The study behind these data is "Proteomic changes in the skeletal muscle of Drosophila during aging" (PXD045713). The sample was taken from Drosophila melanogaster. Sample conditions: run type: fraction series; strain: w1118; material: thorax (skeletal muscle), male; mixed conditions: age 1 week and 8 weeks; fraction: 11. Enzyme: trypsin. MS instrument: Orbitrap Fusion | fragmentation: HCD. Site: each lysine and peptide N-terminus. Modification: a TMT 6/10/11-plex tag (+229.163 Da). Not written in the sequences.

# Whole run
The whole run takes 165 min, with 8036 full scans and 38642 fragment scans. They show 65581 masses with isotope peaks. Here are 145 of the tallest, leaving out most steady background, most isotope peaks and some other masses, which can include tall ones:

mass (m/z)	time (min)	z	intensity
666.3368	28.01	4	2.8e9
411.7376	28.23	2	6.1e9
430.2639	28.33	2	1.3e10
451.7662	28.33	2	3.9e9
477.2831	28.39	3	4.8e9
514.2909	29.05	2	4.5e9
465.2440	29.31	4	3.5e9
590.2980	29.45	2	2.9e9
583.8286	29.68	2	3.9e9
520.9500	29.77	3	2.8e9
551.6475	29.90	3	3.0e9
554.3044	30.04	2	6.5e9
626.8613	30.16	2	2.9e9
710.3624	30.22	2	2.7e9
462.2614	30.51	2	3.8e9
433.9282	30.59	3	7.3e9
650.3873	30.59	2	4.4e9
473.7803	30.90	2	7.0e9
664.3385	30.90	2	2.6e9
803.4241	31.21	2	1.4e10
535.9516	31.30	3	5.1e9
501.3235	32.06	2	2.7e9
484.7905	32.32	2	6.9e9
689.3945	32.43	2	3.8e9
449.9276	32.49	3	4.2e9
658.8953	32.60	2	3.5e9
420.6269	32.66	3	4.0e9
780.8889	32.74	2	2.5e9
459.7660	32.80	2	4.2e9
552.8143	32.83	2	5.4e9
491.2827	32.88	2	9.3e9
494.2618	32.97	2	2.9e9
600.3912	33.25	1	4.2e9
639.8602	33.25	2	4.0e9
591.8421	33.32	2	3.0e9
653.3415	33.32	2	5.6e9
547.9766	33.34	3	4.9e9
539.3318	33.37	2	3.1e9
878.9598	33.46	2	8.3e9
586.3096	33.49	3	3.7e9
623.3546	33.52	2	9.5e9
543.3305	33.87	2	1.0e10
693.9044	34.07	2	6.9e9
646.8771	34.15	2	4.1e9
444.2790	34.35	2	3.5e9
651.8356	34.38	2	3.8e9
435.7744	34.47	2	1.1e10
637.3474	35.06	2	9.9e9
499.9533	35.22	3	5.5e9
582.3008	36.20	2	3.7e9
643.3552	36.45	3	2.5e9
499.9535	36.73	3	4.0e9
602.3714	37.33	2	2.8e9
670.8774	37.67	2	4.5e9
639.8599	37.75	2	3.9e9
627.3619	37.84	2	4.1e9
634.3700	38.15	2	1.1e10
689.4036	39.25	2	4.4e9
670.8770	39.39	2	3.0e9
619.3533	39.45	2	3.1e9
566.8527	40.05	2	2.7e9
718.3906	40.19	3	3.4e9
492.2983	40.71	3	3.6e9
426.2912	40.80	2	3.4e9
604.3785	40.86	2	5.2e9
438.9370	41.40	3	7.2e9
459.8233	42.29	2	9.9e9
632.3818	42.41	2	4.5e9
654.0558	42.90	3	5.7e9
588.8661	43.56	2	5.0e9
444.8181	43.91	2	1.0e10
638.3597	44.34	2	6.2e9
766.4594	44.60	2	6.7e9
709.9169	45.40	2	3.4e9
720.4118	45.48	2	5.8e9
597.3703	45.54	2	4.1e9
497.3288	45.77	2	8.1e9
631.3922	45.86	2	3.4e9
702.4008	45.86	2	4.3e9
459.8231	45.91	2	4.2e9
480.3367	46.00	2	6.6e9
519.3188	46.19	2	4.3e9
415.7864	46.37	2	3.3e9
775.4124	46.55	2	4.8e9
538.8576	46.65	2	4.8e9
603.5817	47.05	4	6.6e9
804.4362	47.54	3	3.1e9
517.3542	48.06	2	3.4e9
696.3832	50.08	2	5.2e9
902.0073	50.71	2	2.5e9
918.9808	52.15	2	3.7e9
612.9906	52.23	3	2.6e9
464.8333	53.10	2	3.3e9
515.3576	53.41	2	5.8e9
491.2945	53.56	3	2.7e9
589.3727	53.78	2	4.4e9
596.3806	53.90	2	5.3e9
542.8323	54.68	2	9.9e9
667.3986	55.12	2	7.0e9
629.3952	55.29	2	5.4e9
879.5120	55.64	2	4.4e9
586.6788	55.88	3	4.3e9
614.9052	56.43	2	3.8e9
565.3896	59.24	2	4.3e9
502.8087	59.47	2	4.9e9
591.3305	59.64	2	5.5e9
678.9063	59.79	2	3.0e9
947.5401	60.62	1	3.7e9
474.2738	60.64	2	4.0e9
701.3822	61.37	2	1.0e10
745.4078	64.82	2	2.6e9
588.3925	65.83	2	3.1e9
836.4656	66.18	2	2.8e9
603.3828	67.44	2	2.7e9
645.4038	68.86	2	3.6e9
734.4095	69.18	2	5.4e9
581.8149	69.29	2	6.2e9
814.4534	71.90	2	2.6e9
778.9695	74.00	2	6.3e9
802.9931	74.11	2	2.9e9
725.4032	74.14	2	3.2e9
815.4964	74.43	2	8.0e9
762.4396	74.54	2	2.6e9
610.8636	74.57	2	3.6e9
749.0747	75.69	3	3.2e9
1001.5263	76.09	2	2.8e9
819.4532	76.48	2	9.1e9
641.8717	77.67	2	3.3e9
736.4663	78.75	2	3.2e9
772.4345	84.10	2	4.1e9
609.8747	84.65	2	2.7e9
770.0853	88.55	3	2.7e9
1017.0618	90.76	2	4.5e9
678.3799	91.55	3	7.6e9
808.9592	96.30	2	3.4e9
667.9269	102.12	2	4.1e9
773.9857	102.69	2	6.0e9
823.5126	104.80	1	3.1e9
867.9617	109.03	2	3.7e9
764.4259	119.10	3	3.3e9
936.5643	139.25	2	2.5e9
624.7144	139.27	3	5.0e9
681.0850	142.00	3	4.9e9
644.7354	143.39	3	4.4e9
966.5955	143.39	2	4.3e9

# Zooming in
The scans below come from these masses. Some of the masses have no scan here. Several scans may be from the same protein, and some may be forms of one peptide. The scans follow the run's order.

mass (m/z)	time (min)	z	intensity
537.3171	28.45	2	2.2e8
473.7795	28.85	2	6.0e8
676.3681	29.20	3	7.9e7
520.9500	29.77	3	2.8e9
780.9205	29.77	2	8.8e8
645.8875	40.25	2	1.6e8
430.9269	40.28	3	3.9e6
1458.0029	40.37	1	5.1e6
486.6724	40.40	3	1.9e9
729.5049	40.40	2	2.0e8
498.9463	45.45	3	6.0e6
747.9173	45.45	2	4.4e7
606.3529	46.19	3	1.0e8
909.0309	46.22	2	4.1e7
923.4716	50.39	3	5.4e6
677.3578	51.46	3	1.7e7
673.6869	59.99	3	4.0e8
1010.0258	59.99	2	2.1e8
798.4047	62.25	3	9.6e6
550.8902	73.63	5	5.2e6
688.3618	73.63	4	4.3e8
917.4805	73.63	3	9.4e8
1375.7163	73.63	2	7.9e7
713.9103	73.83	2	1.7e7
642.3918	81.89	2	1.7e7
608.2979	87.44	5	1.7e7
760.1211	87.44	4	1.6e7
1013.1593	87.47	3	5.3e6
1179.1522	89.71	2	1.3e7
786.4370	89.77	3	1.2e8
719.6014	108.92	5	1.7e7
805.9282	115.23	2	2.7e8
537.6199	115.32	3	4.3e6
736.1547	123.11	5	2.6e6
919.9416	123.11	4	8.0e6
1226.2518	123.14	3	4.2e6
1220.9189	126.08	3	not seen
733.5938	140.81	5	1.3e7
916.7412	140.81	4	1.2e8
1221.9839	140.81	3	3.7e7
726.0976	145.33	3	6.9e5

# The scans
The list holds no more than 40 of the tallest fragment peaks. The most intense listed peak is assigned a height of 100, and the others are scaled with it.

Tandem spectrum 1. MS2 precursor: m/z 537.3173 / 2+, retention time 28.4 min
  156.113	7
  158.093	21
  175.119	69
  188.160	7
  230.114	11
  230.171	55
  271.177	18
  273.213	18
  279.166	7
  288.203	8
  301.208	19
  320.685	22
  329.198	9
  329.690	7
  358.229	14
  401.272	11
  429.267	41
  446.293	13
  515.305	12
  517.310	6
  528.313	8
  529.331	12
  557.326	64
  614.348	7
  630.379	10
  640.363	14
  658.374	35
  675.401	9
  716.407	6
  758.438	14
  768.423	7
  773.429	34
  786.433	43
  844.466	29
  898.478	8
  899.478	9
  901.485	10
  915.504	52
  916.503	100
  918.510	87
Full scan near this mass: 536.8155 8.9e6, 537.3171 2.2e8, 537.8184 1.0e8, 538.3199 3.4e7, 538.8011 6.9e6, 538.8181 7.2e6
Candidate peptides:
#1 AGAQTQLR | 99%
Fragment ions:
- y1, 175.119
- y2, 288.203
- y4, 517.310
- y6, 716.407
- y7, 773.429
- b1, 301.208
- b2, 358.229
- b3, 429.267
- b4, 557.326
- b5, 658.374
- b6, 786.433
- y1-NH3, 158.093
- y2-NH3, 271.177
- b5-H2O, 640.363
- b6-H2O, 768.423
- a1, 273.213
- a3, 401.272
- a4, 529.331
- a5, 630.379
- a6, 758.438
- prec-H2O++, 528.313
- int QT, 230.114
- whole tag, 230.171

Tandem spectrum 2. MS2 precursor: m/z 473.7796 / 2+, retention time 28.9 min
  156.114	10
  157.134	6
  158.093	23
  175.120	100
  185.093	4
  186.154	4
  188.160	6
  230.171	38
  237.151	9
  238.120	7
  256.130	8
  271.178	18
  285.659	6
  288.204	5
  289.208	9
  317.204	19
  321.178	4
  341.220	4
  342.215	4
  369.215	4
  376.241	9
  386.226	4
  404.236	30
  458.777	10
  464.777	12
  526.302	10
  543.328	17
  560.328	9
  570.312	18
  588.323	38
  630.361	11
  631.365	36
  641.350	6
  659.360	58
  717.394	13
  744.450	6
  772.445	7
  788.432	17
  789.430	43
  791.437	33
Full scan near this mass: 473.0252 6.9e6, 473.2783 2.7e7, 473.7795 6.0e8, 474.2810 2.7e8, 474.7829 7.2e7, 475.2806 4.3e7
Candidate peptides:
#1 SSPSALR | 99%
Fragment ions:
- y1, 175.120
- y2, 288.204
- y5, 543.328
- y6, 630.361
- b1, 317.204
- b2, 404.236
- b4, 588.323
- b5, 659.360
- b6, 772.445
- y1-NH3, 158.093
- y2-NH3, 271.178
- y3-NH3, 342.215
- y5-NH3, 526.302
- b2-H2O, 386.226
- b4-H2O, 570.312
- b5-H2O, 641.350
- a1, 289.208
- a2, 376.241
- a4, 560.328
- a5, 631.365
- a6, 744.450
- prec-H2O++, 464.777
- int SP, 185.093
- int PSA-H2O, 238.120
- int PSA, 256.130
- int PSAL, 369.215
- whole tag, 230.171

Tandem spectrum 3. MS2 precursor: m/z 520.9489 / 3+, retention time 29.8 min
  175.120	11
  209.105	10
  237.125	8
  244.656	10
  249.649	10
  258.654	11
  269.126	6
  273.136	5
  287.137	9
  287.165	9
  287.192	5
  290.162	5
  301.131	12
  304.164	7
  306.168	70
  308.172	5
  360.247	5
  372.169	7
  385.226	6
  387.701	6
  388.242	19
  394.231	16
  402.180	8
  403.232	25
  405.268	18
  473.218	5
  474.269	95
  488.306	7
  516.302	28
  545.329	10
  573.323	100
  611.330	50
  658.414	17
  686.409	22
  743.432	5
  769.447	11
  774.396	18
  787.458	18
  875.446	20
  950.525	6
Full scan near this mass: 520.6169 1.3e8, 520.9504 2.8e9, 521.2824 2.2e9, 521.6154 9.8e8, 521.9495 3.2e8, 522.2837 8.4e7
Candidate peptides:
#1 GTQGITYHAVER | 99%
Fragment ions:
- y1, 175.120
- y2, 304.164
- y3, 403.232
- y4, 474.269
- y5, 611.330
- y5++, 306.168
- y6, 774.396
- y6++, 387.701
- y7, 875.446
- b1, 287.192
- b2, 388.242
- b3, 516.302
- b4, 573.323
- b5, 686.409
- b6, 787.458
- b7, 950.525
- y2-NH3, 287.137
- y3-H2O, 385.226
- b6-H2O, 769.447
- a2, 360.247
- a3, 488.306
- a4, 545.329
- a5, 658.414
- int HA, 209.105
- int YH-CO, 273.136
- int YH, 301.131
- int HAV, 308.172
- int YHA, 372.169
- int TYH, 402.180
- int TYHA, 473.218

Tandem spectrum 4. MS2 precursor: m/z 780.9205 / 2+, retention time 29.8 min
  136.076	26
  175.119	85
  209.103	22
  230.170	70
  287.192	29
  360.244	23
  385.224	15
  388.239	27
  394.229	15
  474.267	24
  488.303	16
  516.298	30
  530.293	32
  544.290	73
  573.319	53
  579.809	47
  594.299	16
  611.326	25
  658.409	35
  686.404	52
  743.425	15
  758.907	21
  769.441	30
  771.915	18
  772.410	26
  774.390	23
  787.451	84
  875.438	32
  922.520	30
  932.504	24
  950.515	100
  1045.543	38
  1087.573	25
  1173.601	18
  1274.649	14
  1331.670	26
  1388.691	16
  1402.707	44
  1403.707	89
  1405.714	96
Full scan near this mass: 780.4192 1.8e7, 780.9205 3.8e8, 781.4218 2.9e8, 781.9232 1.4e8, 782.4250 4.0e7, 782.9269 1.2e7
Same neutral mass as scan 3, in a different charge state and at about the same time. Recurring here: that scan's b5, b6, b7, y1, y4, y5, y6 and y7.
Candidate peptides:
#1 GTQGITYHAVER | 99%
Fragment ions:
- y1, 175.119
- y4, 474.267
- y5, 611.326
- y6, 774.390
- y7, 875.438
- y9, 1045.543
- y10, 1173.601
- y11, 1274.649
- b1, 287.192
- b2, 388.239
- b3, 516.298
- b4, 573.319
- b5, 686.404
- b6, 787.451
- b7, 950.515
- b8, 1087.573
- b8++, 544.290
- b9++, 579.809
- y3-H2O, 385.224
- y5-NH3, 594.299
- b6-H2O, 769.441
- b7-H2O, 932.504
- a2, 360.244
- a3, 488.303
- a5, 658.409
- a7, 922.520
- prec-H2O++, 771.915
- prec-NH3++, 772.410
- int HA, 209.103
- Imm-Y, 136.076
- whole tag, 230.170

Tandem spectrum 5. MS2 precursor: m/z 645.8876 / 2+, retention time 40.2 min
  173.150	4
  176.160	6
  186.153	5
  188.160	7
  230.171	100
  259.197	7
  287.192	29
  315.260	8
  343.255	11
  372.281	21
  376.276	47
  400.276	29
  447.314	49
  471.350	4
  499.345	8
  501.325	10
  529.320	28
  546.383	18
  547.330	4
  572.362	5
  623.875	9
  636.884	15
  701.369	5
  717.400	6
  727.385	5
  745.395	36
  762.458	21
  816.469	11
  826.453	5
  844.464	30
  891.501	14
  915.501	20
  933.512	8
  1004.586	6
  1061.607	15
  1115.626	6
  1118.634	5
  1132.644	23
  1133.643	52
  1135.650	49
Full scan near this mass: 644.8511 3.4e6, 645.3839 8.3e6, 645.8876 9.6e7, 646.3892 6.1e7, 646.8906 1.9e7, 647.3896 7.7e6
Candidate peptides:
#1 GLEDTVAK | 99%
Fragment ions:
- y1, 376.276
- y2, 447.314
- y3, 546.383
- y5, 762.458
- y6, 891.501
- y7, 1004.586
- b1, 287.192
- b2, 400.276
- b3, 529.320
- b5, 745.395
- b6, 844.464
- b7, 915.501
- b5-H2O, 727.385
- b6-H2O, 826.453
- a1, 259.197
- a2, 372.281
- a3, 501.325
- a5, 717.400
- a6, 816.469
- prec-H2O++, 636.884
- whole tag, 230.171

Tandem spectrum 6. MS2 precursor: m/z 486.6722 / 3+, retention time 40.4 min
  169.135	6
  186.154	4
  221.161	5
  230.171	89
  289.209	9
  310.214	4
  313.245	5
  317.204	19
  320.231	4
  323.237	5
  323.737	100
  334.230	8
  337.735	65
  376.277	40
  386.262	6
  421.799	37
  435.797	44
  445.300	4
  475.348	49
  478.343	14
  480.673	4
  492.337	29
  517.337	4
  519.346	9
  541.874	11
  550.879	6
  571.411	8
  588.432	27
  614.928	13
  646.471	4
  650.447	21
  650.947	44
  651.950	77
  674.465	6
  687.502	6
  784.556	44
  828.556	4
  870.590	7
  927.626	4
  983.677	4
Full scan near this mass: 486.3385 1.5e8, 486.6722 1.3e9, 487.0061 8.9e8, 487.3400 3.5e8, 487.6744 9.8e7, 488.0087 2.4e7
Candidate peptides:
#1 SKPVIVK | 99%
Fragment ions:
- y1, 376.277
- y2, 475.348
- y3, 588.432
- y4, 687.502
- y5, 784.556
- y6++, 571.411
- b1, 317.204
- b2, 674.465
- b2++, 337.735
- b3++, 386.262
- b4, 870.590
- b4++, 435.797
- b5, 983.677
- b5++, 492.337
- b6++, 541.874
- a1, 289.209
- a2, 646.471
- prec-H2O+++, 480.673
- int PVI, 310.214
- whole tag, 230.171

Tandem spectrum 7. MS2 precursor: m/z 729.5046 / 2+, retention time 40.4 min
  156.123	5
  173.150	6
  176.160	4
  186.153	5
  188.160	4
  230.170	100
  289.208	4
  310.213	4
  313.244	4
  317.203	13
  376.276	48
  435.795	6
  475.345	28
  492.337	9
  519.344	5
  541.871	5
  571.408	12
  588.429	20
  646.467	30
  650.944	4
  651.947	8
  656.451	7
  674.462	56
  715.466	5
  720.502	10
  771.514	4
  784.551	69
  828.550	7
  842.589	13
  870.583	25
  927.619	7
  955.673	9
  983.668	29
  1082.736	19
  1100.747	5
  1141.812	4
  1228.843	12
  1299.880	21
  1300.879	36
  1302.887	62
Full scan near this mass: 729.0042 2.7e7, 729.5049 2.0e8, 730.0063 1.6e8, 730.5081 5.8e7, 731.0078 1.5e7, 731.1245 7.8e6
The same neutral mass as scan 6, in a different charge state and at about the same time. Shared peaks include that scan's b5, b5++, b6++, y1, y2, y3, y5 and y6++.
Candidate peptides:
#1 SKPVIVK | 99%
Fragment ions:
- y1, 376.276
- y2, 475.345
- y3, 588.429
- y5, 784.551
- y6, 1141.812
- y6++, 571.408
- b1, 317.203
- b2, 674.462
- b3, 771.514
- b4, 870.583
- b4++, 435.795
- b5, 983.668
- b5++, 492.337
- b6, 1082.736
- b6++, 541.871
- b2-H2O, 656.451
- a1, 289.208
- a2, 646.467
- a4, 842.589
- a5, 955.673
- prec-H2O++, 720.502
- int PVI, 310.213
- whole tag, 230.170

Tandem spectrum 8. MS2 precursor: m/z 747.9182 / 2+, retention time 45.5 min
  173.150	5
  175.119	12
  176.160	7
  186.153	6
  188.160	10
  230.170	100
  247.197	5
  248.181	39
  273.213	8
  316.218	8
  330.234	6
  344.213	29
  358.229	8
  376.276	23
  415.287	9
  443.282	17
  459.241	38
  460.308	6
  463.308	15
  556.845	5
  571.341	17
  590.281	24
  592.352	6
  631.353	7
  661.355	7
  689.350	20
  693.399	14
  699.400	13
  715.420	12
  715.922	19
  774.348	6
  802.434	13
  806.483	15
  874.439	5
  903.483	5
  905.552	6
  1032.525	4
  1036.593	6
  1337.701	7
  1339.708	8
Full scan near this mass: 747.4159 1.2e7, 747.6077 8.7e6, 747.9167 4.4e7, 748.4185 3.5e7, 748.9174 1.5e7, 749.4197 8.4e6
Candidate peptides:
#1 NDMVLTESK | 99%
Fragment ions:
- y1, 376.276
- y2, 463.308
- y3, 592.352
- y4, 693.399
- y5, 806.483
- y6, 905.552
- y7, 1036.593
- b1, 344.213
- b2, 459.241
- b3, 590.281
- b4, 689.350
- b5, 802.434
- b6, 903.483
- b7, 1032.525
- a1, 316.218
- a4, 661.355
- whole tag, 230.170

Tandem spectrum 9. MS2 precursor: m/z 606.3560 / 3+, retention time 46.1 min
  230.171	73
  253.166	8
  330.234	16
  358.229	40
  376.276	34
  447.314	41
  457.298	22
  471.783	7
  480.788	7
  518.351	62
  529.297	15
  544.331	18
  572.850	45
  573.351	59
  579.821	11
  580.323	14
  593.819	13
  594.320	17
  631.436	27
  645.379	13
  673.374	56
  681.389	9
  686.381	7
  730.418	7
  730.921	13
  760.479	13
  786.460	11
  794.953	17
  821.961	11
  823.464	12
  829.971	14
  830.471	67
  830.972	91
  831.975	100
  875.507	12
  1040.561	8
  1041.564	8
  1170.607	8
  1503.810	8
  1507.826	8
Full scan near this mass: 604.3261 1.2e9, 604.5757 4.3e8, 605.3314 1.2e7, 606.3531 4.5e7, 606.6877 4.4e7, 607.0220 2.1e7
Candidate peptides:
#1 QVSELRDEIAAK | 99%
Fragment ions:
- y1, 376.276
- y2, 447.314
- y3, 518.351
- y4, 631.436
- y5, 760.479
- y6, 875.507
- y8++, 572.850
- y11++, 730.418
- b1, 358.229
- b2, 457.298
- b3, 544.331
- b4, 673.374
- b5, 786.460
- b6++, 471.783
- b7++, 529.297
- b8++, 593.819
- b7-NH3, 1040.561
- a1, 330.234
- a4, 645.379
- whole tag, 230.171
- y8++ isotope, 573.351
- b8++ isotope, 594.320
- b7-NH3 isotope, 1041.564

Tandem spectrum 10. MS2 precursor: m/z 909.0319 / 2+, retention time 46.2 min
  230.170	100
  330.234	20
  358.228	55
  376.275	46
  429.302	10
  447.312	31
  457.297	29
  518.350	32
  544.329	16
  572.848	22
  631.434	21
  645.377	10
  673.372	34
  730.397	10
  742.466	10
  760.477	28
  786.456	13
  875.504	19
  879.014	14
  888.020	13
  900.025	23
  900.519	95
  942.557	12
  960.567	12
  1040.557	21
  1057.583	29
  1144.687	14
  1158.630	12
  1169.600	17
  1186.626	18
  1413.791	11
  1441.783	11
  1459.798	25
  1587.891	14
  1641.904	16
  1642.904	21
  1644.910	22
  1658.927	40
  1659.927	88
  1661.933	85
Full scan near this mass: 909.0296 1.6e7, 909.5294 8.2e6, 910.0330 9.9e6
Same neutral mass as scan 9, at another charge and at about the same time. Shared peaks include that scan's b5, y1, y2, y3, y4, y5, y6 and y8++.
Candidate peptides:
#1 QVSELRDEIAAK | 99%
Fragment ions:
- y1, 376.275
- y2, 447.312
- y3, 518.350
- y4, 631.434
- y5, 760.477
- y6, 875.504
- y8, 1144.687
- y8++, 572.848
- b1, 358.228
- b2, 457.297
- b3, 544.329
- b4, 673.372
- b5, 786.456
- b6, 942.557
- b7, 1057.583
- b8, 1186.626
- b11, 1441.783
- y5-H2O, 742.466
- b7-NH3, 1040.557
- b8-NH3, 1169.600
- a1, 330.234
- a2, 429.302
- a4, 645.377
- a8, 1158.630
- a11, 1413.791
- prec-H2O++, 900.025
- prec-NH3++, 900.519
- whole tag, 230.170

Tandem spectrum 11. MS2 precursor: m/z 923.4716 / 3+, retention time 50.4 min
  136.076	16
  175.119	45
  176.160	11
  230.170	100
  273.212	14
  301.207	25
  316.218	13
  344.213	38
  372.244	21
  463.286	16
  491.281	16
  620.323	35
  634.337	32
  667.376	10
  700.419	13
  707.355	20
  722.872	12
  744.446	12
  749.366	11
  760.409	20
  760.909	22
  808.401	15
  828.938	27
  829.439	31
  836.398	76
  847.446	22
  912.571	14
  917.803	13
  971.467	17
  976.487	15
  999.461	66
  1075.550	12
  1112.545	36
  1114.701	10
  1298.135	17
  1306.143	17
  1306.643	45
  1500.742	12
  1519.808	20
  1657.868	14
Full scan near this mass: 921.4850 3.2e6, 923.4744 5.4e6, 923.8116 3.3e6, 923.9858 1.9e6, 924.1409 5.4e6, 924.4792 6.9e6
Candidate peptides:
#1 NFESEYIHGEKENVQMTVR | 99%
Fragment ions:
- y1, 175.119
- y5, 634.337
- y7, 847.446
- y8, 976.487
- y9++, 667.376
- y11, 1519.808
- y11++, 760.409
- y12++, 828.938
- b1, 344.213
- b2, 491.281
- b3, 620.323
- b4, 707.355
- b5, 836.398
- b6, 999.461
- b7, 1112.545
- y7-H2O, 829.439
- a1, 316.218
- a2, 463.286
- a5, 808.401
- a6, 971.467
- prec-NH3+++, 917.803
- int KENV, 700.419
- Imm-Y, 136.076
- whole tag, 230.170
- y11++ isotope, 760.909

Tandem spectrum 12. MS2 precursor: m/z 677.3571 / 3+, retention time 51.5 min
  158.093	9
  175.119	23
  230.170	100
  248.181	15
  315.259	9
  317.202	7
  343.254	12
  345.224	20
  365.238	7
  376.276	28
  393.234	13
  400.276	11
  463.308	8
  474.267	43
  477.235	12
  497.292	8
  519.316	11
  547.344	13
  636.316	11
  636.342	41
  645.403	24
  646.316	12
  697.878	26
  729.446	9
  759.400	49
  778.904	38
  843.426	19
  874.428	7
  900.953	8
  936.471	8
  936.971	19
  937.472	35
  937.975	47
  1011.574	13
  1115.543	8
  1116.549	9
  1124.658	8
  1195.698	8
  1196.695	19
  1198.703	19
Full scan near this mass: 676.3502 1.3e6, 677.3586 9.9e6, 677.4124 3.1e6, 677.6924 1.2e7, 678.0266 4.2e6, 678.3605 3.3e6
Candidate peptides:
#1 YQDKYDIGDELGR | 99%
Fragment ions:
- y1, 175.119
- y3, 345.224
- y4, 474.267
- y6, 646.316
- y7, 759.400
- y8, 874.428
- y10++, 697.878
- b1, 393.234
- b3, 636.316
- b4++, 497.292
- b6++, 636.342
- b9++, 778.904
- b10++, 843.426
- y1-NH3, 158.093
- a1, 365.238
- whole tag, 230.170

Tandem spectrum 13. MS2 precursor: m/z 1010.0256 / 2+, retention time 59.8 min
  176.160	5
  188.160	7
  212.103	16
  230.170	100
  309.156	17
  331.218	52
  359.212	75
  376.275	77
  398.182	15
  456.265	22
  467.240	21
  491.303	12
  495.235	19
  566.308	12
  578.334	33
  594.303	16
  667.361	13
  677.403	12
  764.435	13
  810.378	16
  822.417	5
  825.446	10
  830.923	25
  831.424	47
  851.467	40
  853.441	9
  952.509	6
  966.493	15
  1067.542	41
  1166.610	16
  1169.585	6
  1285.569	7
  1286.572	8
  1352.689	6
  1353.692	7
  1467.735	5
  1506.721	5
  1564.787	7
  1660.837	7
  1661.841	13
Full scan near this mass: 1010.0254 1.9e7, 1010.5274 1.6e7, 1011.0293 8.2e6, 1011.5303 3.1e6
Candidate peptides:
#1 EPPNWVTDSSVSDK | 99%
Fragment ions:
- y1, 376.275
- y2, 491.303
- y3, 578.334
- y4, 677.403
- y5, 764.435
- y6, 851.467
- y7, 966.493
- y8, 1067.542
- y9, 1166.610
- y10, 1352.689
- y13, 1660.837
- y13++, 830.923
- b1, 359.212
- b2, 456.265
- b4, 667.361
- b5, 853.441
- b6, 952.509
- y13-NH3++, 822.417
- a1, 331.218
- a5, 825.446
- int PN, 212.103
- int PPN, 309.156
- int PNW, 398.182
- int PPNW, 495.235
- int PPNWV, 594.303
- whole tag, 230.170
- y13++ isotope, 831.424
- y10 isotope, 1353.692
- y13 isotope, 1661.841

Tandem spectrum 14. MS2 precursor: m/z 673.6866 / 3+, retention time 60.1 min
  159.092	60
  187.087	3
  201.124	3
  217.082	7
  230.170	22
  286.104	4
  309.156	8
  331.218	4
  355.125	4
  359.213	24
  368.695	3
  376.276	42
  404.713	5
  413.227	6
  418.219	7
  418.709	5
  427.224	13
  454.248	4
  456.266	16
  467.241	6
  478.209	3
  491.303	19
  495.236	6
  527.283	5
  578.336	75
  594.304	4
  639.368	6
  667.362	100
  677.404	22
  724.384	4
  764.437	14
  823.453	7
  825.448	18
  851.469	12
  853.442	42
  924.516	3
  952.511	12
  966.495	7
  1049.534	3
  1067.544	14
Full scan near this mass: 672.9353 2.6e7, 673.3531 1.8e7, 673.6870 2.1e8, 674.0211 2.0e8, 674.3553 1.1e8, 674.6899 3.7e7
The same neutral mass as scan 13, in a different charge state and at about the same time. Recurring here: scan 13's y1, y2, y3, y4, y5, y6, y7 and y8.
Candidate peptides:
#1 EPPNWVTDSSVSDK | 99%
Fragment ions:
- y1, 376.276
- y2, 491.303
- y3, 578.336
- y4, 677.404
- y5, 764.437
- y6, 851.469
- y7, 966.495
- y8, 1067.544
- b1, 359.213
- b2, 456.266
- b4, 667.362
- b5, 853.442
- b6, 952.511
- y8-H2O, 1049.534
- a1, 331.218
- a4, 639.368
- a5, 825.448
- a6, 924.516
- int VT, 201.124
- int TD, 217.082
- int PPN, 309.156
- int PPNW, 495.236
- int PPNWV, 594.304
- Imm-W, 159.092
- whole tag, 230.170

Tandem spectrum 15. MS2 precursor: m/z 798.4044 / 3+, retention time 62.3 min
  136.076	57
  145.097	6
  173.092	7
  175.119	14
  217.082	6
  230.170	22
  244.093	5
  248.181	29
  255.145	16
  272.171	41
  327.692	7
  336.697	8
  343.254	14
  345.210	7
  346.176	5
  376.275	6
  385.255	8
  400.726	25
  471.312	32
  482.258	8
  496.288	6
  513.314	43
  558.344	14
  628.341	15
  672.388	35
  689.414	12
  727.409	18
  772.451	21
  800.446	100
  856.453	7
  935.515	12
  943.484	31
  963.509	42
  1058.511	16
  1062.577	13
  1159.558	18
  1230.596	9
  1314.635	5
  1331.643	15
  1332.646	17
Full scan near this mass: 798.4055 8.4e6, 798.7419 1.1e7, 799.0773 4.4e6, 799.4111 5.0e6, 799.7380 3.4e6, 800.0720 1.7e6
Candidate peptides:
#1 LQSNQYVTATDSEVDQIPR | 90%
Fragment ions:
- y1, 175.119
- y2, 272.171
- y3, 385.255
- y4, 513.314
- y5, 628.341
- y6, 727.409
- y7, 856.453
- y8, 943.484
- y9, 1058.511
- y10, 1159.558
- y11, 1230.596
- y12, 1331.643
- b1, 343.254
- b2, 471.312
- b3, 558.344
- b4, 672.388
- b5, 800.446
- b6, 963.509
- b7, 1062.577
- y2-NH3, 255.145
- y4-NH3, 496.288
- a5, 772.451
- a6, 935.515
- int TA-CO, 145.097
- int TA, 173.092
- int TD, 217.082
- int DQ, 244.093
- Imm-Y, 136.076
- whole tag, 230.170
- y12 isotope, 1332.646

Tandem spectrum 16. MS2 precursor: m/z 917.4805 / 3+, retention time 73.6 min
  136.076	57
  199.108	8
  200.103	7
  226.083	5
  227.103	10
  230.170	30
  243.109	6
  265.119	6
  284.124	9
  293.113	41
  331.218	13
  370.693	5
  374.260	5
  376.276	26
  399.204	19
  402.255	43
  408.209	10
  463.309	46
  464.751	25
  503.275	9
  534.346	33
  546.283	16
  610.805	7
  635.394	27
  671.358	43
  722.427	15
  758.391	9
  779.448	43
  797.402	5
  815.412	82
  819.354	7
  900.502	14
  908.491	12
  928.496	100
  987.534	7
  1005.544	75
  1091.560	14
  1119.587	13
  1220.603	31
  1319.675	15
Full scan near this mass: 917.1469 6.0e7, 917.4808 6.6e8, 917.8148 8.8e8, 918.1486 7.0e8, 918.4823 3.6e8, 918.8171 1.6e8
Candidate peptides:
#1 TAPGDSGLYEVIAQNPEGSTASK | 99%
Fragment ions:
- y1, 376.276
- y2, 463.309
- y3, 534.346
- y4, 635.394
- y5, 722.427
- y6, 779.448
- y7, 908.491
- y8, 1005.544
- y8++, 503.275
- y9, 1119.587
- b1, 331.218
- b2, 402.255
- b5, 671.358
- b6, 758.391
- b7, 815.412
- b8, 928.496
- b9, 1091.560
- b10, 1220.603
- b11, 1319.675
- y8-H2O, 987.534
- b7-H2O, 797.402
- a2, 374.260
- a8, 900.502
- int PE-CO, 199.108
- int AQ, 200.103
- int PE, 227.103
- int QN, 243.109
- int YE-CO, 265.119
- int PEG, 284.124
- int YE, 293.113
- Imm-Y, 136.076
- whole tag, 230.170

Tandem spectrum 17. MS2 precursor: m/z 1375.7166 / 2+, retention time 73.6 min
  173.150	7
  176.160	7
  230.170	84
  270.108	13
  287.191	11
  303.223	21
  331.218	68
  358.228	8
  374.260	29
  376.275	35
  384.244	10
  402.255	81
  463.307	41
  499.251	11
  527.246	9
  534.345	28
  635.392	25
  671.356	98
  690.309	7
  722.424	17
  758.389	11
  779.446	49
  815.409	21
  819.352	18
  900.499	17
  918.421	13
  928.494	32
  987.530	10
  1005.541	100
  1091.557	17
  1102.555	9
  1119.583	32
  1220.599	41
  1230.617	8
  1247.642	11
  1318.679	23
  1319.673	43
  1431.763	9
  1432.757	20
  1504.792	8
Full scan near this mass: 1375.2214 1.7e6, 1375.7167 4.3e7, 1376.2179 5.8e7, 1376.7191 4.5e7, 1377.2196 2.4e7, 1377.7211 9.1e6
The same neutral mass as scan 16, at another charge and at about the same time. Recurring here: that scan's y1, y2, y3, y4, y5, y6, y8 and y9.
Candidate peptides:
#1 TAPGDSGLYEVIAQNPEGSTASK | 99%
Fragment ions:
- y1, 376.275
- y2, 463.307
- y3, 534.345
- y4, 635.392
- y5, 722.424
- y6, 779.446
- y8, 1005.541
- y9, 1119.583
- y10, 1247.642
- y11, 1318.679
- y12, 1431.763
- b1, 331.218
- b2, 402.255
- b5, 671.356
- b6, 758.389
- b7, 815.409
- b8, 928.494
- b9, 1091.557
- b10, 1220.599
- b11, 1319.673
- b12, 1432.757
- y8-H2O, 987.530
- y9-NH3, 1102.555
- y10-NH3, 1230.617
- b2-H2O, 384.244
- a1, 303.223
- a2, 374.260
- a8, 900.499
- int PGD, 270.108
- int PGDSGL, 527.246
- whole tag, 230.170

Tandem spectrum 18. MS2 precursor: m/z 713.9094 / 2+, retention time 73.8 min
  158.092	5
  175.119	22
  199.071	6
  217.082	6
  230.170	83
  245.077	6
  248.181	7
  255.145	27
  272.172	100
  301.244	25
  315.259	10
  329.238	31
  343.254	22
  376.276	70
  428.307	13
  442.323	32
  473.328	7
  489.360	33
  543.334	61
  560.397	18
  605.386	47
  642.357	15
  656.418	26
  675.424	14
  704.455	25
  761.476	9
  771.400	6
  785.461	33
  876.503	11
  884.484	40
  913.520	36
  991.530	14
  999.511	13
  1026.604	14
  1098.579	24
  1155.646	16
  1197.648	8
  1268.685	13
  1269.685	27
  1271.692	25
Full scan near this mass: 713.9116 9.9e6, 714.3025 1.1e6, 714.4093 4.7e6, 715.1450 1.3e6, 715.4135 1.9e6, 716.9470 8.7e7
Candidate peptides:
#1 VVDIEQLEPR | 99%
Fragment ions:
- y1, 175.119
- y2, 272.172
- y5, 642.357
- y6, 771.400
- y7, 884.484
- y8, 999.511
- y9, 1098.579
- b1, 329.238
- b2, 428.307
- b3, 543.334
- b4, 656.418
- b5, 785.461
- b6, 913.520
- b7, 1026.604
- b8, 1155.646
- y1-NH3, 158.092
- y2-NH3, 255.145
- a1, 301.244
- whole tag, 230.170

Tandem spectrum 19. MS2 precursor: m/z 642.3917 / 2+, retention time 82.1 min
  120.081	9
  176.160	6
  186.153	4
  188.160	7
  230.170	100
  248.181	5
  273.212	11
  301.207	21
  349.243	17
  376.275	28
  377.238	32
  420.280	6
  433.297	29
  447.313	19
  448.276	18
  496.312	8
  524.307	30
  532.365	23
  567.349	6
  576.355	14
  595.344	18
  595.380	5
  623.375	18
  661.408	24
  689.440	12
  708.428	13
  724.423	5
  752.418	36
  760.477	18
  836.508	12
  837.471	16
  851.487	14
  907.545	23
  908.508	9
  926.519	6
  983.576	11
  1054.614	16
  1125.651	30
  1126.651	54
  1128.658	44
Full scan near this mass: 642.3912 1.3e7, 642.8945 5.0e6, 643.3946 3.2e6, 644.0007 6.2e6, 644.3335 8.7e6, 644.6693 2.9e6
Candidate peptides:
#1 AFFLEAK | 99%
Fragment ions:
- y1, 376.275
- y2, 447.313
- y3, 576.355
- y4, 689.440
- y5, 836.508
- y6, 983.576
- b1, 301.207
- b2, 448.276
- b3, 595.344
- b4, 708.428
- b5, 837.471
- b6, 908.508
- a1, 273.212
- a2, 420.280
- a3, 567.349
- Imm-F, 120.081
- whole tag, 230.170

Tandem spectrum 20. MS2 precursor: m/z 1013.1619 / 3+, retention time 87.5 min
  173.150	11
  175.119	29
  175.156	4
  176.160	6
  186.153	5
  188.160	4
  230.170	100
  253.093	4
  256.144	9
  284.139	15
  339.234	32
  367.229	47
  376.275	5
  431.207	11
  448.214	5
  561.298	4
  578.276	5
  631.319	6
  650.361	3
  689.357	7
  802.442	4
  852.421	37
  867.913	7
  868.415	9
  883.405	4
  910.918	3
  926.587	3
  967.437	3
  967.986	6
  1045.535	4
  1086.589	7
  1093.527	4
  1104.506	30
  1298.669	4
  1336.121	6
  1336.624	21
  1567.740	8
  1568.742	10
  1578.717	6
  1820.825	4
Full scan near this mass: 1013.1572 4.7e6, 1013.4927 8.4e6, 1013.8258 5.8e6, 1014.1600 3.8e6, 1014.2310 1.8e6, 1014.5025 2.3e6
Candidate peptides:
#1 HPWFFMLDRPVYDHDYQIGTDR | 99%
Fragment ions:
- y1, 175.119
- y4, 448.214
- y5, 561.298
- y6, 689.357
- y7, 852.421
- y9, 1104.506
- y13, 1578.717
- y14++, 867.913
- y21++, 1336.121
- b1, 367.229
- b3, 650.361
- b15++, 1093.527
- a1, 339.234
- int DH, 253.093
- int PW-CO, 256.144
- int PW, 284.139
- int PWF, 431.207
- int PWFF, 578.276
- whole tag, 230.170
- y14++ isotope, 868.415

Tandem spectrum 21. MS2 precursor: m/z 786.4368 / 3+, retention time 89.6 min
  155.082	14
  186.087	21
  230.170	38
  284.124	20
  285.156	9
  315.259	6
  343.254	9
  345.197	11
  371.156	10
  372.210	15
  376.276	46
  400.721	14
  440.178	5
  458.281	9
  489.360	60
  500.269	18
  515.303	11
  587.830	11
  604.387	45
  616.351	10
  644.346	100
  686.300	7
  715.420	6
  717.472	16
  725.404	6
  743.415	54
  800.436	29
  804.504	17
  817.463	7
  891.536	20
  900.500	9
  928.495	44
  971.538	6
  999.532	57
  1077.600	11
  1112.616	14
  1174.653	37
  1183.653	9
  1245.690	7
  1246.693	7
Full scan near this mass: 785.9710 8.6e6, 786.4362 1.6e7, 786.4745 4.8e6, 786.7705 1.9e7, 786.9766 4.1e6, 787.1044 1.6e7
Candidate peptides:
#1 DLGEVGQAIAPGESSIDLK | 99%
Fragment ions:
- y1, 376.276
- y2, 489.360
- y3, 604.387
- y4, 717.472
- y5, 804.504
- y6, 891.536
- y8, 1077.600
- y9, 1174.653
- y9++, 587.830
- y10, 1245.690
- b1, 345.197
- b2, 458.281
- b3, 515.303
- b4, 644.346
- b5, 743.415
- b6, 800.436
- b7, 928.495
- b8, 999.532
- b9, 1112.616
- b10, 1183.653
- b5-H2O, 725.404
- a4, 616.351
- a5, 715.420
- a7, 900.500
- a8, 971.538
- int PG, 155.082
- int GQ, 186.087
- int PGE, 284.124
- int VGQ, 285.156
- int PGES, 371.156
- whole tag, 230.170
- y10 isotope, 1246.693

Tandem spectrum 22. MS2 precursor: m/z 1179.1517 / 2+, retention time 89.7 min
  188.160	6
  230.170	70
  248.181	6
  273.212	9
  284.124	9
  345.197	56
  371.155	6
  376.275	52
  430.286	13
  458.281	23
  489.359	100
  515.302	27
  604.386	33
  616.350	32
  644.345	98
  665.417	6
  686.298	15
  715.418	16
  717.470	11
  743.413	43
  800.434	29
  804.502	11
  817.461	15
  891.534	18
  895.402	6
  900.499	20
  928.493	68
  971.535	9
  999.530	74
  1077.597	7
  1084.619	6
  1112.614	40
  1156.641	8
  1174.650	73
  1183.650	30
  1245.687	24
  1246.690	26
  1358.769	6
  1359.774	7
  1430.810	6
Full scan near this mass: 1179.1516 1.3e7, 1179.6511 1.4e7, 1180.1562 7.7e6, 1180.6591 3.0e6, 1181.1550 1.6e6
The same neutral mass as scan 21, at another charge and at about the same time. Recurring here: that scan's y2, y3, y4, y5, y6, y8, y9 and y10.
Candidate peptides:
#1 DLGEVGQAIAPGESSIDLK | 99%
Fragment ions:
- y1, 376.275
- y2, 489.359
- y3, 604.386
- y4, 717.470
- y5, 804.502
- y6, 891.534
- y8, 1077.597
- y9, 1174.650
- y10, 1245.687
- y11, 1358.769
- b1, 345.197
- b2, 458.281
- b3, 515.302
- b4, 644.345
- b5, 743.413
- b6, 800.434
- b7, 928.493
- b8, 999.530
- b9, 1112.614
- b10, 1183.650
- y9-H2O, 1156.641
- a2, 430.286
- a4, 616.350
- a5, 715.418
- a7, 900.499
- a8, 971.535
- a9, 1084.619
- int PGE, 284.124
- int PGES, 371.155
- whole tag, 230.170
- y10 isotope, 1246.690
- y11 isotope, 1359.774

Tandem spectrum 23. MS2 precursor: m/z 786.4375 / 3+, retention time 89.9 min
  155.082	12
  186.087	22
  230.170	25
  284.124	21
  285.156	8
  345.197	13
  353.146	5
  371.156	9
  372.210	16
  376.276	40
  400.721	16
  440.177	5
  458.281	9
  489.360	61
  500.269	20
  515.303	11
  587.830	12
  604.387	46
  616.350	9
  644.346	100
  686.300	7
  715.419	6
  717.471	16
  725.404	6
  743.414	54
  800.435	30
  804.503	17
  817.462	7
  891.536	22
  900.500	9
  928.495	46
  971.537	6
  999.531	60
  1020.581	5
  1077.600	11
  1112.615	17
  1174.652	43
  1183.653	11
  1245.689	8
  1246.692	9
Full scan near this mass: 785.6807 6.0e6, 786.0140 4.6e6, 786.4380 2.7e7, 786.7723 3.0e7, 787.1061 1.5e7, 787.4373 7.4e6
Same neutral mass as scan 22, at another charge and at about the same time. The peaks in common include scan 22's y2, y3, y4, y5, y6, y8, y9 and y10.
Candidate peptides:
#1 DLGEVGQAIAPGESSIDLK | 99%
Fragment ions:
- y1, 376.276
- y2, 489.360
- y3, 604.387
- y4, 717.471
- y5, 804.503
- y6, 891.536
- y7, 1020.581
- y8, 1077.600
- y9, 1174.652
- y9++, 587.830
- y10, 1245.689
- b1, 345.197
- b2, 458.281
- b3, 515.303
- b4, 644.346
- b5, 743.414
- b6, 800.435
- b7, 928.495
- b8, 999.531
- b9, 1112.615
- b10, 1183.653
- b5-H2O, 725.404
- a4, 616.350
- a5, 715.419
- a7, 900.500
- a8, 971.537
- int PG, 155.082
- int GQ, 186.087
- int PGE, 284.124
- int VGQ, 285.156
- int PGES, 371.156
- whole tag, 230.170
- y10 isotope, 1246.692

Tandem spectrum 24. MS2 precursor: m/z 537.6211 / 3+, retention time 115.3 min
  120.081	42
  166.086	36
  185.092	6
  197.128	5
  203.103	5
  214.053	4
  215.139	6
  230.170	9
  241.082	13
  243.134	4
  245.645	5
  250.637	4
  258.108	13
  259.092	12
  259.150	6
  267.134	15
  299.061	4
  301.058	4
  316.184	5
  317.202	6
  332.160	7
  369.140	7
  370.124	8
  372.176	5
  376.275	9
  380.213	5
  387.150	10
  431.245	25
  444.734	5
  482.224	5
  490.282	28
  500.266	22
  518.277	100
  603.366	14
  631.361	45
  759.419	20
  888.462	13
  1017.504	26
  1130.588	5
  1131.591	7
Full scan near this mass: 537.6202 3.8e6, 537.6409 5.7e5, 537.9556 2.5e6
Candidate peptides:
#1 SNSIQEELLTTF | 99%
Fragment ions:
- y1, 166.086
- y2, 267.134
- b1, 317.202
- b2, 431.245
- b3, 518.277
- b4, 631.361
- b5, 759.419
- b6, 888.462
- b7, 1017.504
- b8, 1130.588
- b3-H2O, 500.266
- a3, 490.282
- a4, 603.366
- int TT-H2O, 185.092
- int LT-H2O, 197.128
- int TT, 203.103
- int LT, 215.139
- int EE-H2O, 241.082
- int EL, 243.134
- int QE, 258.108
- int EE, 259.092
- int LTT, 316.184
- int QEE-H2O, 369.140
- int EEL, 372.176
- int QEE, 387.150
- Imm-F, 120.081
- whole tag, 230.170

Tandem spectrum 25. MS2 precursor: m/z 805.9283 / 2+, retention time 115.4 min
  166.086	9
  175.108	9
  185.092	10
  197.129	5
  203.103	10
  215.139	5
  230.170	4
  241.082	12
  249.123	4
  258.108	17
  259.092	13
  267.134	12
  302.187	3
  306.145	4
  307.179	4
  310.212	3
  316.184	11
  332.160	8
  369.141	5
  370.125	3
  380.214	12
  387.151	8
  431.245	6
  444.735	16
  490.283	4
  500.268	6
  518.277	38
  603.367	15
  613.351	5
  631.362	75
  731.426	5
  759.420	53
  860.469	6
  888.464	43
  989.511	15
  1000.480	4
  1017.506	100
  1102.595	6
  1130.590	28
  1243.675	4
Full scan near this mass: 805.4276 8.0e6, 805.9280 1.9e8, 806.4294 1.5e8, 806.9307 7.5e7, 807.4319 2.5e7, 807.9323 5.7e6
Same neutral mass as scan 24, in a different charge state and at about the same time. Shared peaks include scan 24's b3, b4, b5, b6, b7, b8, y1 and y2.
Candidate peptides:
#1 SNSIQEELLTTF | 99%
Fragment ions:
- y1, 166.086
- y2, 267.134
- b2, 431.245
- b3, 518.277
- b4, 631.362
- b5, 759.420
- b6, 888.464
- b7, 1017.506
- b8, 1130.590
- b9, 1243.675
- y2-H2O, 249.123
- b3-H2O, 500.268
- b4-H2O, 613.351
- b7-NH3, 1000.480
- a3, 490.283
- a4, 603.367
- a5, 731.426
- a6, 860.469
- a7, 989.511
- a8, 1102.595
- int TT-CO, 175.108
- int TT-H2O, 185.092
- int LT-H2O, 197.129
- int TT, 203.103
- int LT, 215.139
- int EE-H2O, 241.082
- int QE, 258.108
- int EE, 259.092
- int LTT, 316.184
- int QEE-H2O, 369.141
- int QEE, 387.151
- whole tag, 230.170

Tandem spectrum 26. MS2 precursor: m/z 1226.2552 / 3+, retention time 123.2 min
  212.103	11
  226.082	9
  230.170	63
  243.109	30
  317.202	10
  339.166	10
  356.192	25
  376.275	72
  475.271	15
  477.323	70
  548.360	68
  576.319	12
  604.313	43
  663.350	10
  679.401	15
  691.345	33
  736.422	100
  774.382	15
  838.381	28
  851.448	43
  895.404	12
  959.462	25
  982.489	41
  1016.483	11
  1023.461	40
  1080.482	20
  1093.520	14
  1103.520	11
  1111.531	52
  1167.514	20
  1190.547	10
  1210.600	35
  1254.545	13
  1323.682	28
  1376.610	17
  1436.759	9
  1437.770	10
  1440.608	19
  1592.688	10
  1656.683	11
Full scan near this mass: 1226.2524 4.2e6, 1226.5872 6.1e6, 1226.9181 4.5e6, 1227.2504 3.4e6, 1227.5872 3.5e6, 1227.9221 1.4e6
Candidate peptides:
#1 SGTESM[Oxidation]GQGSSGESEQTLNQLLVEMDGMATK | 99%
Fragment ions:
- y1, 376.275
- y2, 477.323
- y3, 548.360
- y4, 679.401
- y5, 736.422
- y6, 851.448
- y7, 982.489
- y8, 1111.531
- y9, 1210.600
- y10, 1323.682
- y11, 1436.759
- b1, 317.202
- b3, 475.271
- b4, 604.313
- b5, 691.345
- b6, 838.381
- b7, 895.404
- b8, 1023.461
- b9, 1080.482
- b10, 1167.514
- b11, 1254.545
- b13, 1440.608
- b15, 1656.683
- y8-H2O, 1093.520
- b6-CH4SO, 774.382
- b8-CH4SO, 959.462
- b9-CH4SO, 1016.483
- b10-CH4SO, 1103.520
- b11-CH4SO, 1190.547
- b13-CH4SO, 1376.610
- b15-CH4SO, 1592.688
- a4, 576.319
- a5, 663.350
- int NQ, 243.109
- int LNQ, 356.192
- whole tag, 230.170
- y11 isotope, 1437.770

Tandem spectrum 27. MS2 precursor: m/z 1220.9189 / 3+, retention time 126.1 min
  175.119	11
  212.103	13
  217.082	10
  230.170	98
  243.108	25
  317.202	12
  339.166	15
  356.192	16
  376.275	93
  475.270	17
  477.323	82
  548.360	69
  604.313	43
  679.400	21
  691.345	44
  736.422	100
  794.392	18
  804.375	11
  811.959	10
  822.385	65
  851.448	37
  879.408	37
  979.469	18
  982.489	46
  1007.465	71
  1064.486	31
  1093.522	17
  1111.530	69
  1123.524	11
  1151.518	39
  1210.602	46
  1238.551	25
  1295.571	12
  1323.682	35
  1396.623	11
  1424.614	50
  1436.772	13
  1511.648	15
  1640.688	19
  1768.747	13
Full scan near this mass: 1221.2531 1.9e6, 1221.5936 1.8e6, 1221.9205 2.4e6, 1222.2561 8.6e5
Relative to scan 26, the neutral mass is about 16.01 Da lighter. The peaks in common include that scan's y4, y5, y6, y7, y8, y9, y10 and y11. Moved by the same mass: scan 26's b6 to 822.385, b7 to 879.408, b8 to 1007.465, b9 to 1064.486, b10 to 1151.518.
Candidate peptides:
#1 SGTESMGQGSSGESEQTLNQLLVEMDGMATK | 99%
Fragment ions:
- y1, 376.275
- y2, 477.323
- y3, 548.360
- y4, 679.400
- y5, 736.422
- y6, 851.448
- y7, 982.489
- y8, 1111.530
- y9, 1210.602
- y10, 1323.682
- y11, 1436.772
- b1, 317.202
- b3, 475.270
- b4, 604.313
- b5, 691.345
- b6, 822.385
- b7, 879.408
- b8, 1007.465
- b9, 1064.486
- b10, 1151.518
- b11, 1238.551
- b12, 1295.571
- b13, 1424.614
- b14, 1511.648
- b15, 1640.688
- b16, 1768.747
- y8-H2O, 1093.522
- b6-H2O, 804.375
- a6, 794.392
- a8, 979.469
- a10, 1123.524
- a13, 1396.623
- int ES, 217.082
- int NQ, 243.108
- int LNQ, 356.192
- whole tag, 230.170

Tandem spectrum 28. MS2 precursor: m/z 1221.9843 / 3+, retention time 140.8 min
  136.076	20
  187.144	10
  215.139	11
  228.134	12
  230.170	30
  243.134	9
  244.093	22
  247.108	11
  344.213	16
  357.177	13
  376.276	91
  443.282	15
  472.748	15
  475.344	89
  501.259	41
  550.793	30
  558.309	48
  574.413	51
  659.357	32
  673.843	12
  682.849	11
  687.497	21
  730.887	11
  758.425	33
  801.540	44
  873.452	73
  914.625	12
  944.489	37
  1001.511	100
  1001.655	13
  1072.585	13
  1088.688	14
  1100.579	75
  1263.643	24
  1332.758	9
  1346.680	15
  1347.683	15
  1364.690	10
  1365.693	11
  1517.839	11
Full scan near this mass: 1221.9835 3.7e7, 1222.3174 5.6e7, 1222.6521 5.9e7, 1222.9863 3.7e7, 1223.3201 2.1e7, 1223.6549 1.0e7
Candidate peptides:
#1 NVDTVDAGVYTIEAINELGQDESSINLVVK | 99%
Fragment ions:
- y1, 376.276
- y2, 475.344
- y3, 574.413
- y4, 687.497
- y5, 801.540
- y6, 914.625
- y7, 1001.655
- y8, 1088.688
- y10, 1332.758
- y12, 1517.839
- b1, 344.213
- b2, 443.282
- b3, 558.309
- b4, 659.357
- b5, 758.425
- b6, 873.452
- b7, 944.489
- b8, 1001.511
- b9, 1100.579
- b10, 1263.643
- b11, 1364.690
- b11-H2O, 1346.680
- a9, 1072.585
- int TI-CO, 187.144
- int TI, 215.139
- int IN, 228.134
- int IE, 243.134
- int NE, 244.093
- int INE, 357.177
- Imm-Y, 136.076
- whole tag, 230.170
- b11-H2O isotope, 1347.683
- b11 isotope, 1365.693

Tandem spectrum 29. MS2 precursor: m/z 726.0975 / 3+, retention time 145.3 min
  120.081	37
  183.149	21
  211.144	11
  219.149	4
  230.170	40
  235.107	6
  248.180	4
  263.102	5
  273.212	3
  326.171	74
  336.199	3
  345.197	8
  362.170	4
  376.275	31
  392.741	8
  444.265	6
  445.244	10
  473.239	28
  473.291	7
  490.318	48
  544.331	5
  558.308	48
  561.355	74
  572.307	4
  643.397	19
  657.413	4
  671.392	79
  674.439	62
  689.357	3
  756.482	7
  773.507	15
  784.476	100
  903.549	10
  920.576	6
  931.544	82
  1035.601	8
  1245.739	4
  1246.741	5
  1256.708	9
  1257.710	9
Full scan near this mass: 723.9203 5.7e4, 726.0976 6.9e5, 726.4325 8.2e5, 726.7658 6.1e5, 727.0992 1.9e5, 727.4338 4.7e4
Candidate peptides:
#1 DVNILFPIDFVIANK | 99%
Fragment ions:
- y1, 376.275
- y2, 490.318
- y3, 561.355
- y4, 674.439
- y5, 773.507
- y6, 920.576
- y7, 1035.601
- y9, 1245.739
- b1, 345.197
- b2, 444.265
- b3, 558.308
- b4, 671.392
- b5, 784.476
- b6, 931.544
- b9, 1256.708
- y2-NH3, 473.291
- y3-NH3, 544.331
- y4-NH3, 657.413
- y5-NH3, 756.482
- y6-NH3, 903.549
- a4, 643.397
- int PI-CO, 183.149
- int PI, 211.144
- int DF-CO, 235.107
- int DF, 263.102
- int PID, 326.171
- int DFV, 362.170
- int FPID, 473.239
- int PIDFV, 572.307
- Imm-F, 120.081
- whole tag, 230.170
- y9 isotope, 1246.741
- b9 isotope, 1257.710

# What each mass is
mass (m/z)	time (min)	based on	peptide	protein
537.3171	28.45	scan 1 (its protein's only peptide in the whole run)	AGAQTQLR	RE73495p (B3DNM5) (rests on one peptide)
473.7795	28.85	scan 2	SSPSALR	TER94
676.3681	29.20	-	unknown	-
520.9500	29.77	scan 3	GTQGITYHAVER	Obsc
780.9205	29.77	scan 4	GTQGITYHAVER	Obsc
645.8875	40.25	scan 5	GLEDTVAK	Khc
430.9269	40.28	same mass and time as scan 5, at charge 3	GLEDTVAK	Khc
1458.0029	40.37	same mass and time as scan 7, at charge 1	SKPVIVK	Obsc
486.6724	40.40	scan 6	SKPVIVK	Obsc
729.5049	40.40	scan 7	SKPVIVK	Obsc
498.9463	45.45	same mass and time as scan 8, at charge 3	NDMVLTESK	Obsc
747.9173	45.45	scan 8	NDMVLTESK	Obsc
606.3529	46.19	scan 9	QVSELRDEIAAK	Khc
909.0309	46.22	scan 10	QVSELRDEIAAK	Khc
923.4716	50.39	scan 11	NFESEYIHGEKENVQMTVR	Obsc
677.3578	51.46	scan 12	YQDKYDIGDELGR	Obsc
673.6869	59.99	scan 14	EPPNWVTDSSVSDK	Obsc
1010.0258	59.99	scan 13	EPPNWVTDSSVSDK	Obsc
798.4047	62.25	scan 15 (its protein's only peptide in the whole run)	LQSNQYVTATDSEVDQIPR	FI09332p (B5RJQ1) (rests on one peptide)
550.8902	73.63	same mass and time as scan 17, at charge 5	TAPGDSGLYEVIAQNPEGSTASK	Obsc
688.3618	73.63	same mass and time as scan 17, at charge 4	TAPGDSGLYEVIAQNPEGSTASK	Obsc
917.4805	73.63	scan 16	TAPGDSGLYEVIAQNPEGSTASK	Obsc
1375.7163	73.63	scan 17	TAPGDSGLYEVIAQNPEGSTASK	Obsc
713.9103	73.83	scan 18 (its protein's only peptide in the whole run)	VVDIEQLEPR	FI06802p (B8A3W8) (rests on one peptide)
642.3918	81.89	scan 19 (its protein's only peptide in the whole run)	AFFLEAK	Acsx3 (rests on one peptide)
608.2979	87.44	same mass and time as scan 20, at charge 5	HPWFFMLDRPVYDHDYQIGTDR	Obsc
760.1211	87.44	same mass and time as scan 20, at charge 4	HPWFFMLDRPVYDHDYQIGTDR	Obsc
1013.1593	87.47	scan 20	HPWFFMLDRPVYDHDYQIGTDR	Obsc
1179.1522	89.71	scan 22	DLGEVGQAIAPGESSIDLK	Khc
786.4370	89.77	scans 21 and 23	DLGEVGQAIAPGESSIDLK	Khc
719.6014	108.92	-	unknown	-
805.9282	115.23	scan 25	SNSIQEELLTTF	Obsc
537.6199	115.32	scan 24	SNSIQEELLTTF	Obsc
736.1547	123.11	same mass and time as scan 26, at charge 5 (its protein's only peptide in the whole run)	SGTESM[Oxidation]GQGSSGESEQTLNQLLVEMDGMATK	Spg7 (rests on one peptide)
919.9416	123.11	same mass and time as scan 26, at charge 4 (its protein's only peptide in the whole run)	SGTESM[Oxidation]GQGSSGESEQTLNQLLVEMDGMATK	Spg7 (rests on one peptide)
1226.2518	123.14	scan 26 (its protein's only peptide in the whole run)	SGTESM[Oxidation]GQGSSGESEQTLNQLLVEMDGMATK	Spg7 (rests on one peptide)
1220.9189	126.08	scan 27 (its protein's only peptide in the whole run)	SGTESMGQGSSGESEQTLNQLLVEMDGMATK	Spg7 (rests on one peptide)
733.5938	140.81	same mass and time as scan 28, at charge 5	NVDTVDAGVYTIEAINELGQDESSINLVVK	Obsc
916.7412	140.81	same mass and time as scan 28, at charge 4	NVDTVDAGVYTIEAINELGQDESSINLVVK	Obsc
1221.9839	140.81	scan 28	NVDTVDAGVYTIEAINELGQDESSINLVVK	Obsc
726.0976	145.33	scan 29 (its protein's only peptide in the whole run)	DVNILFPIDFVIANK	Phosphoglycerate kinase (B5RJA1) (rests on one peptide)

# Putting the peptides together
- Scans 3, 4, 6, 7, 8, 11, 12, 13, 14, 16, 17, 20, 24, 25 and 28: 10 peptides of Protein Obscurin (Obsc, A8DYP0). These scans cover residues 1375-1404, 1502-1527, 2479-2501, 3182-3206, 3437-3458, 3690-3698, 3883-3896 and 4207-4218 of its 4218 residues.
- Scans 5, 9, 10, 21, 22 and 23: 3 peptides of Kinesin heavy chain (Khc, P17210). These scans cover residues 577-595, 736-747 and 805-812 of its 975 residues.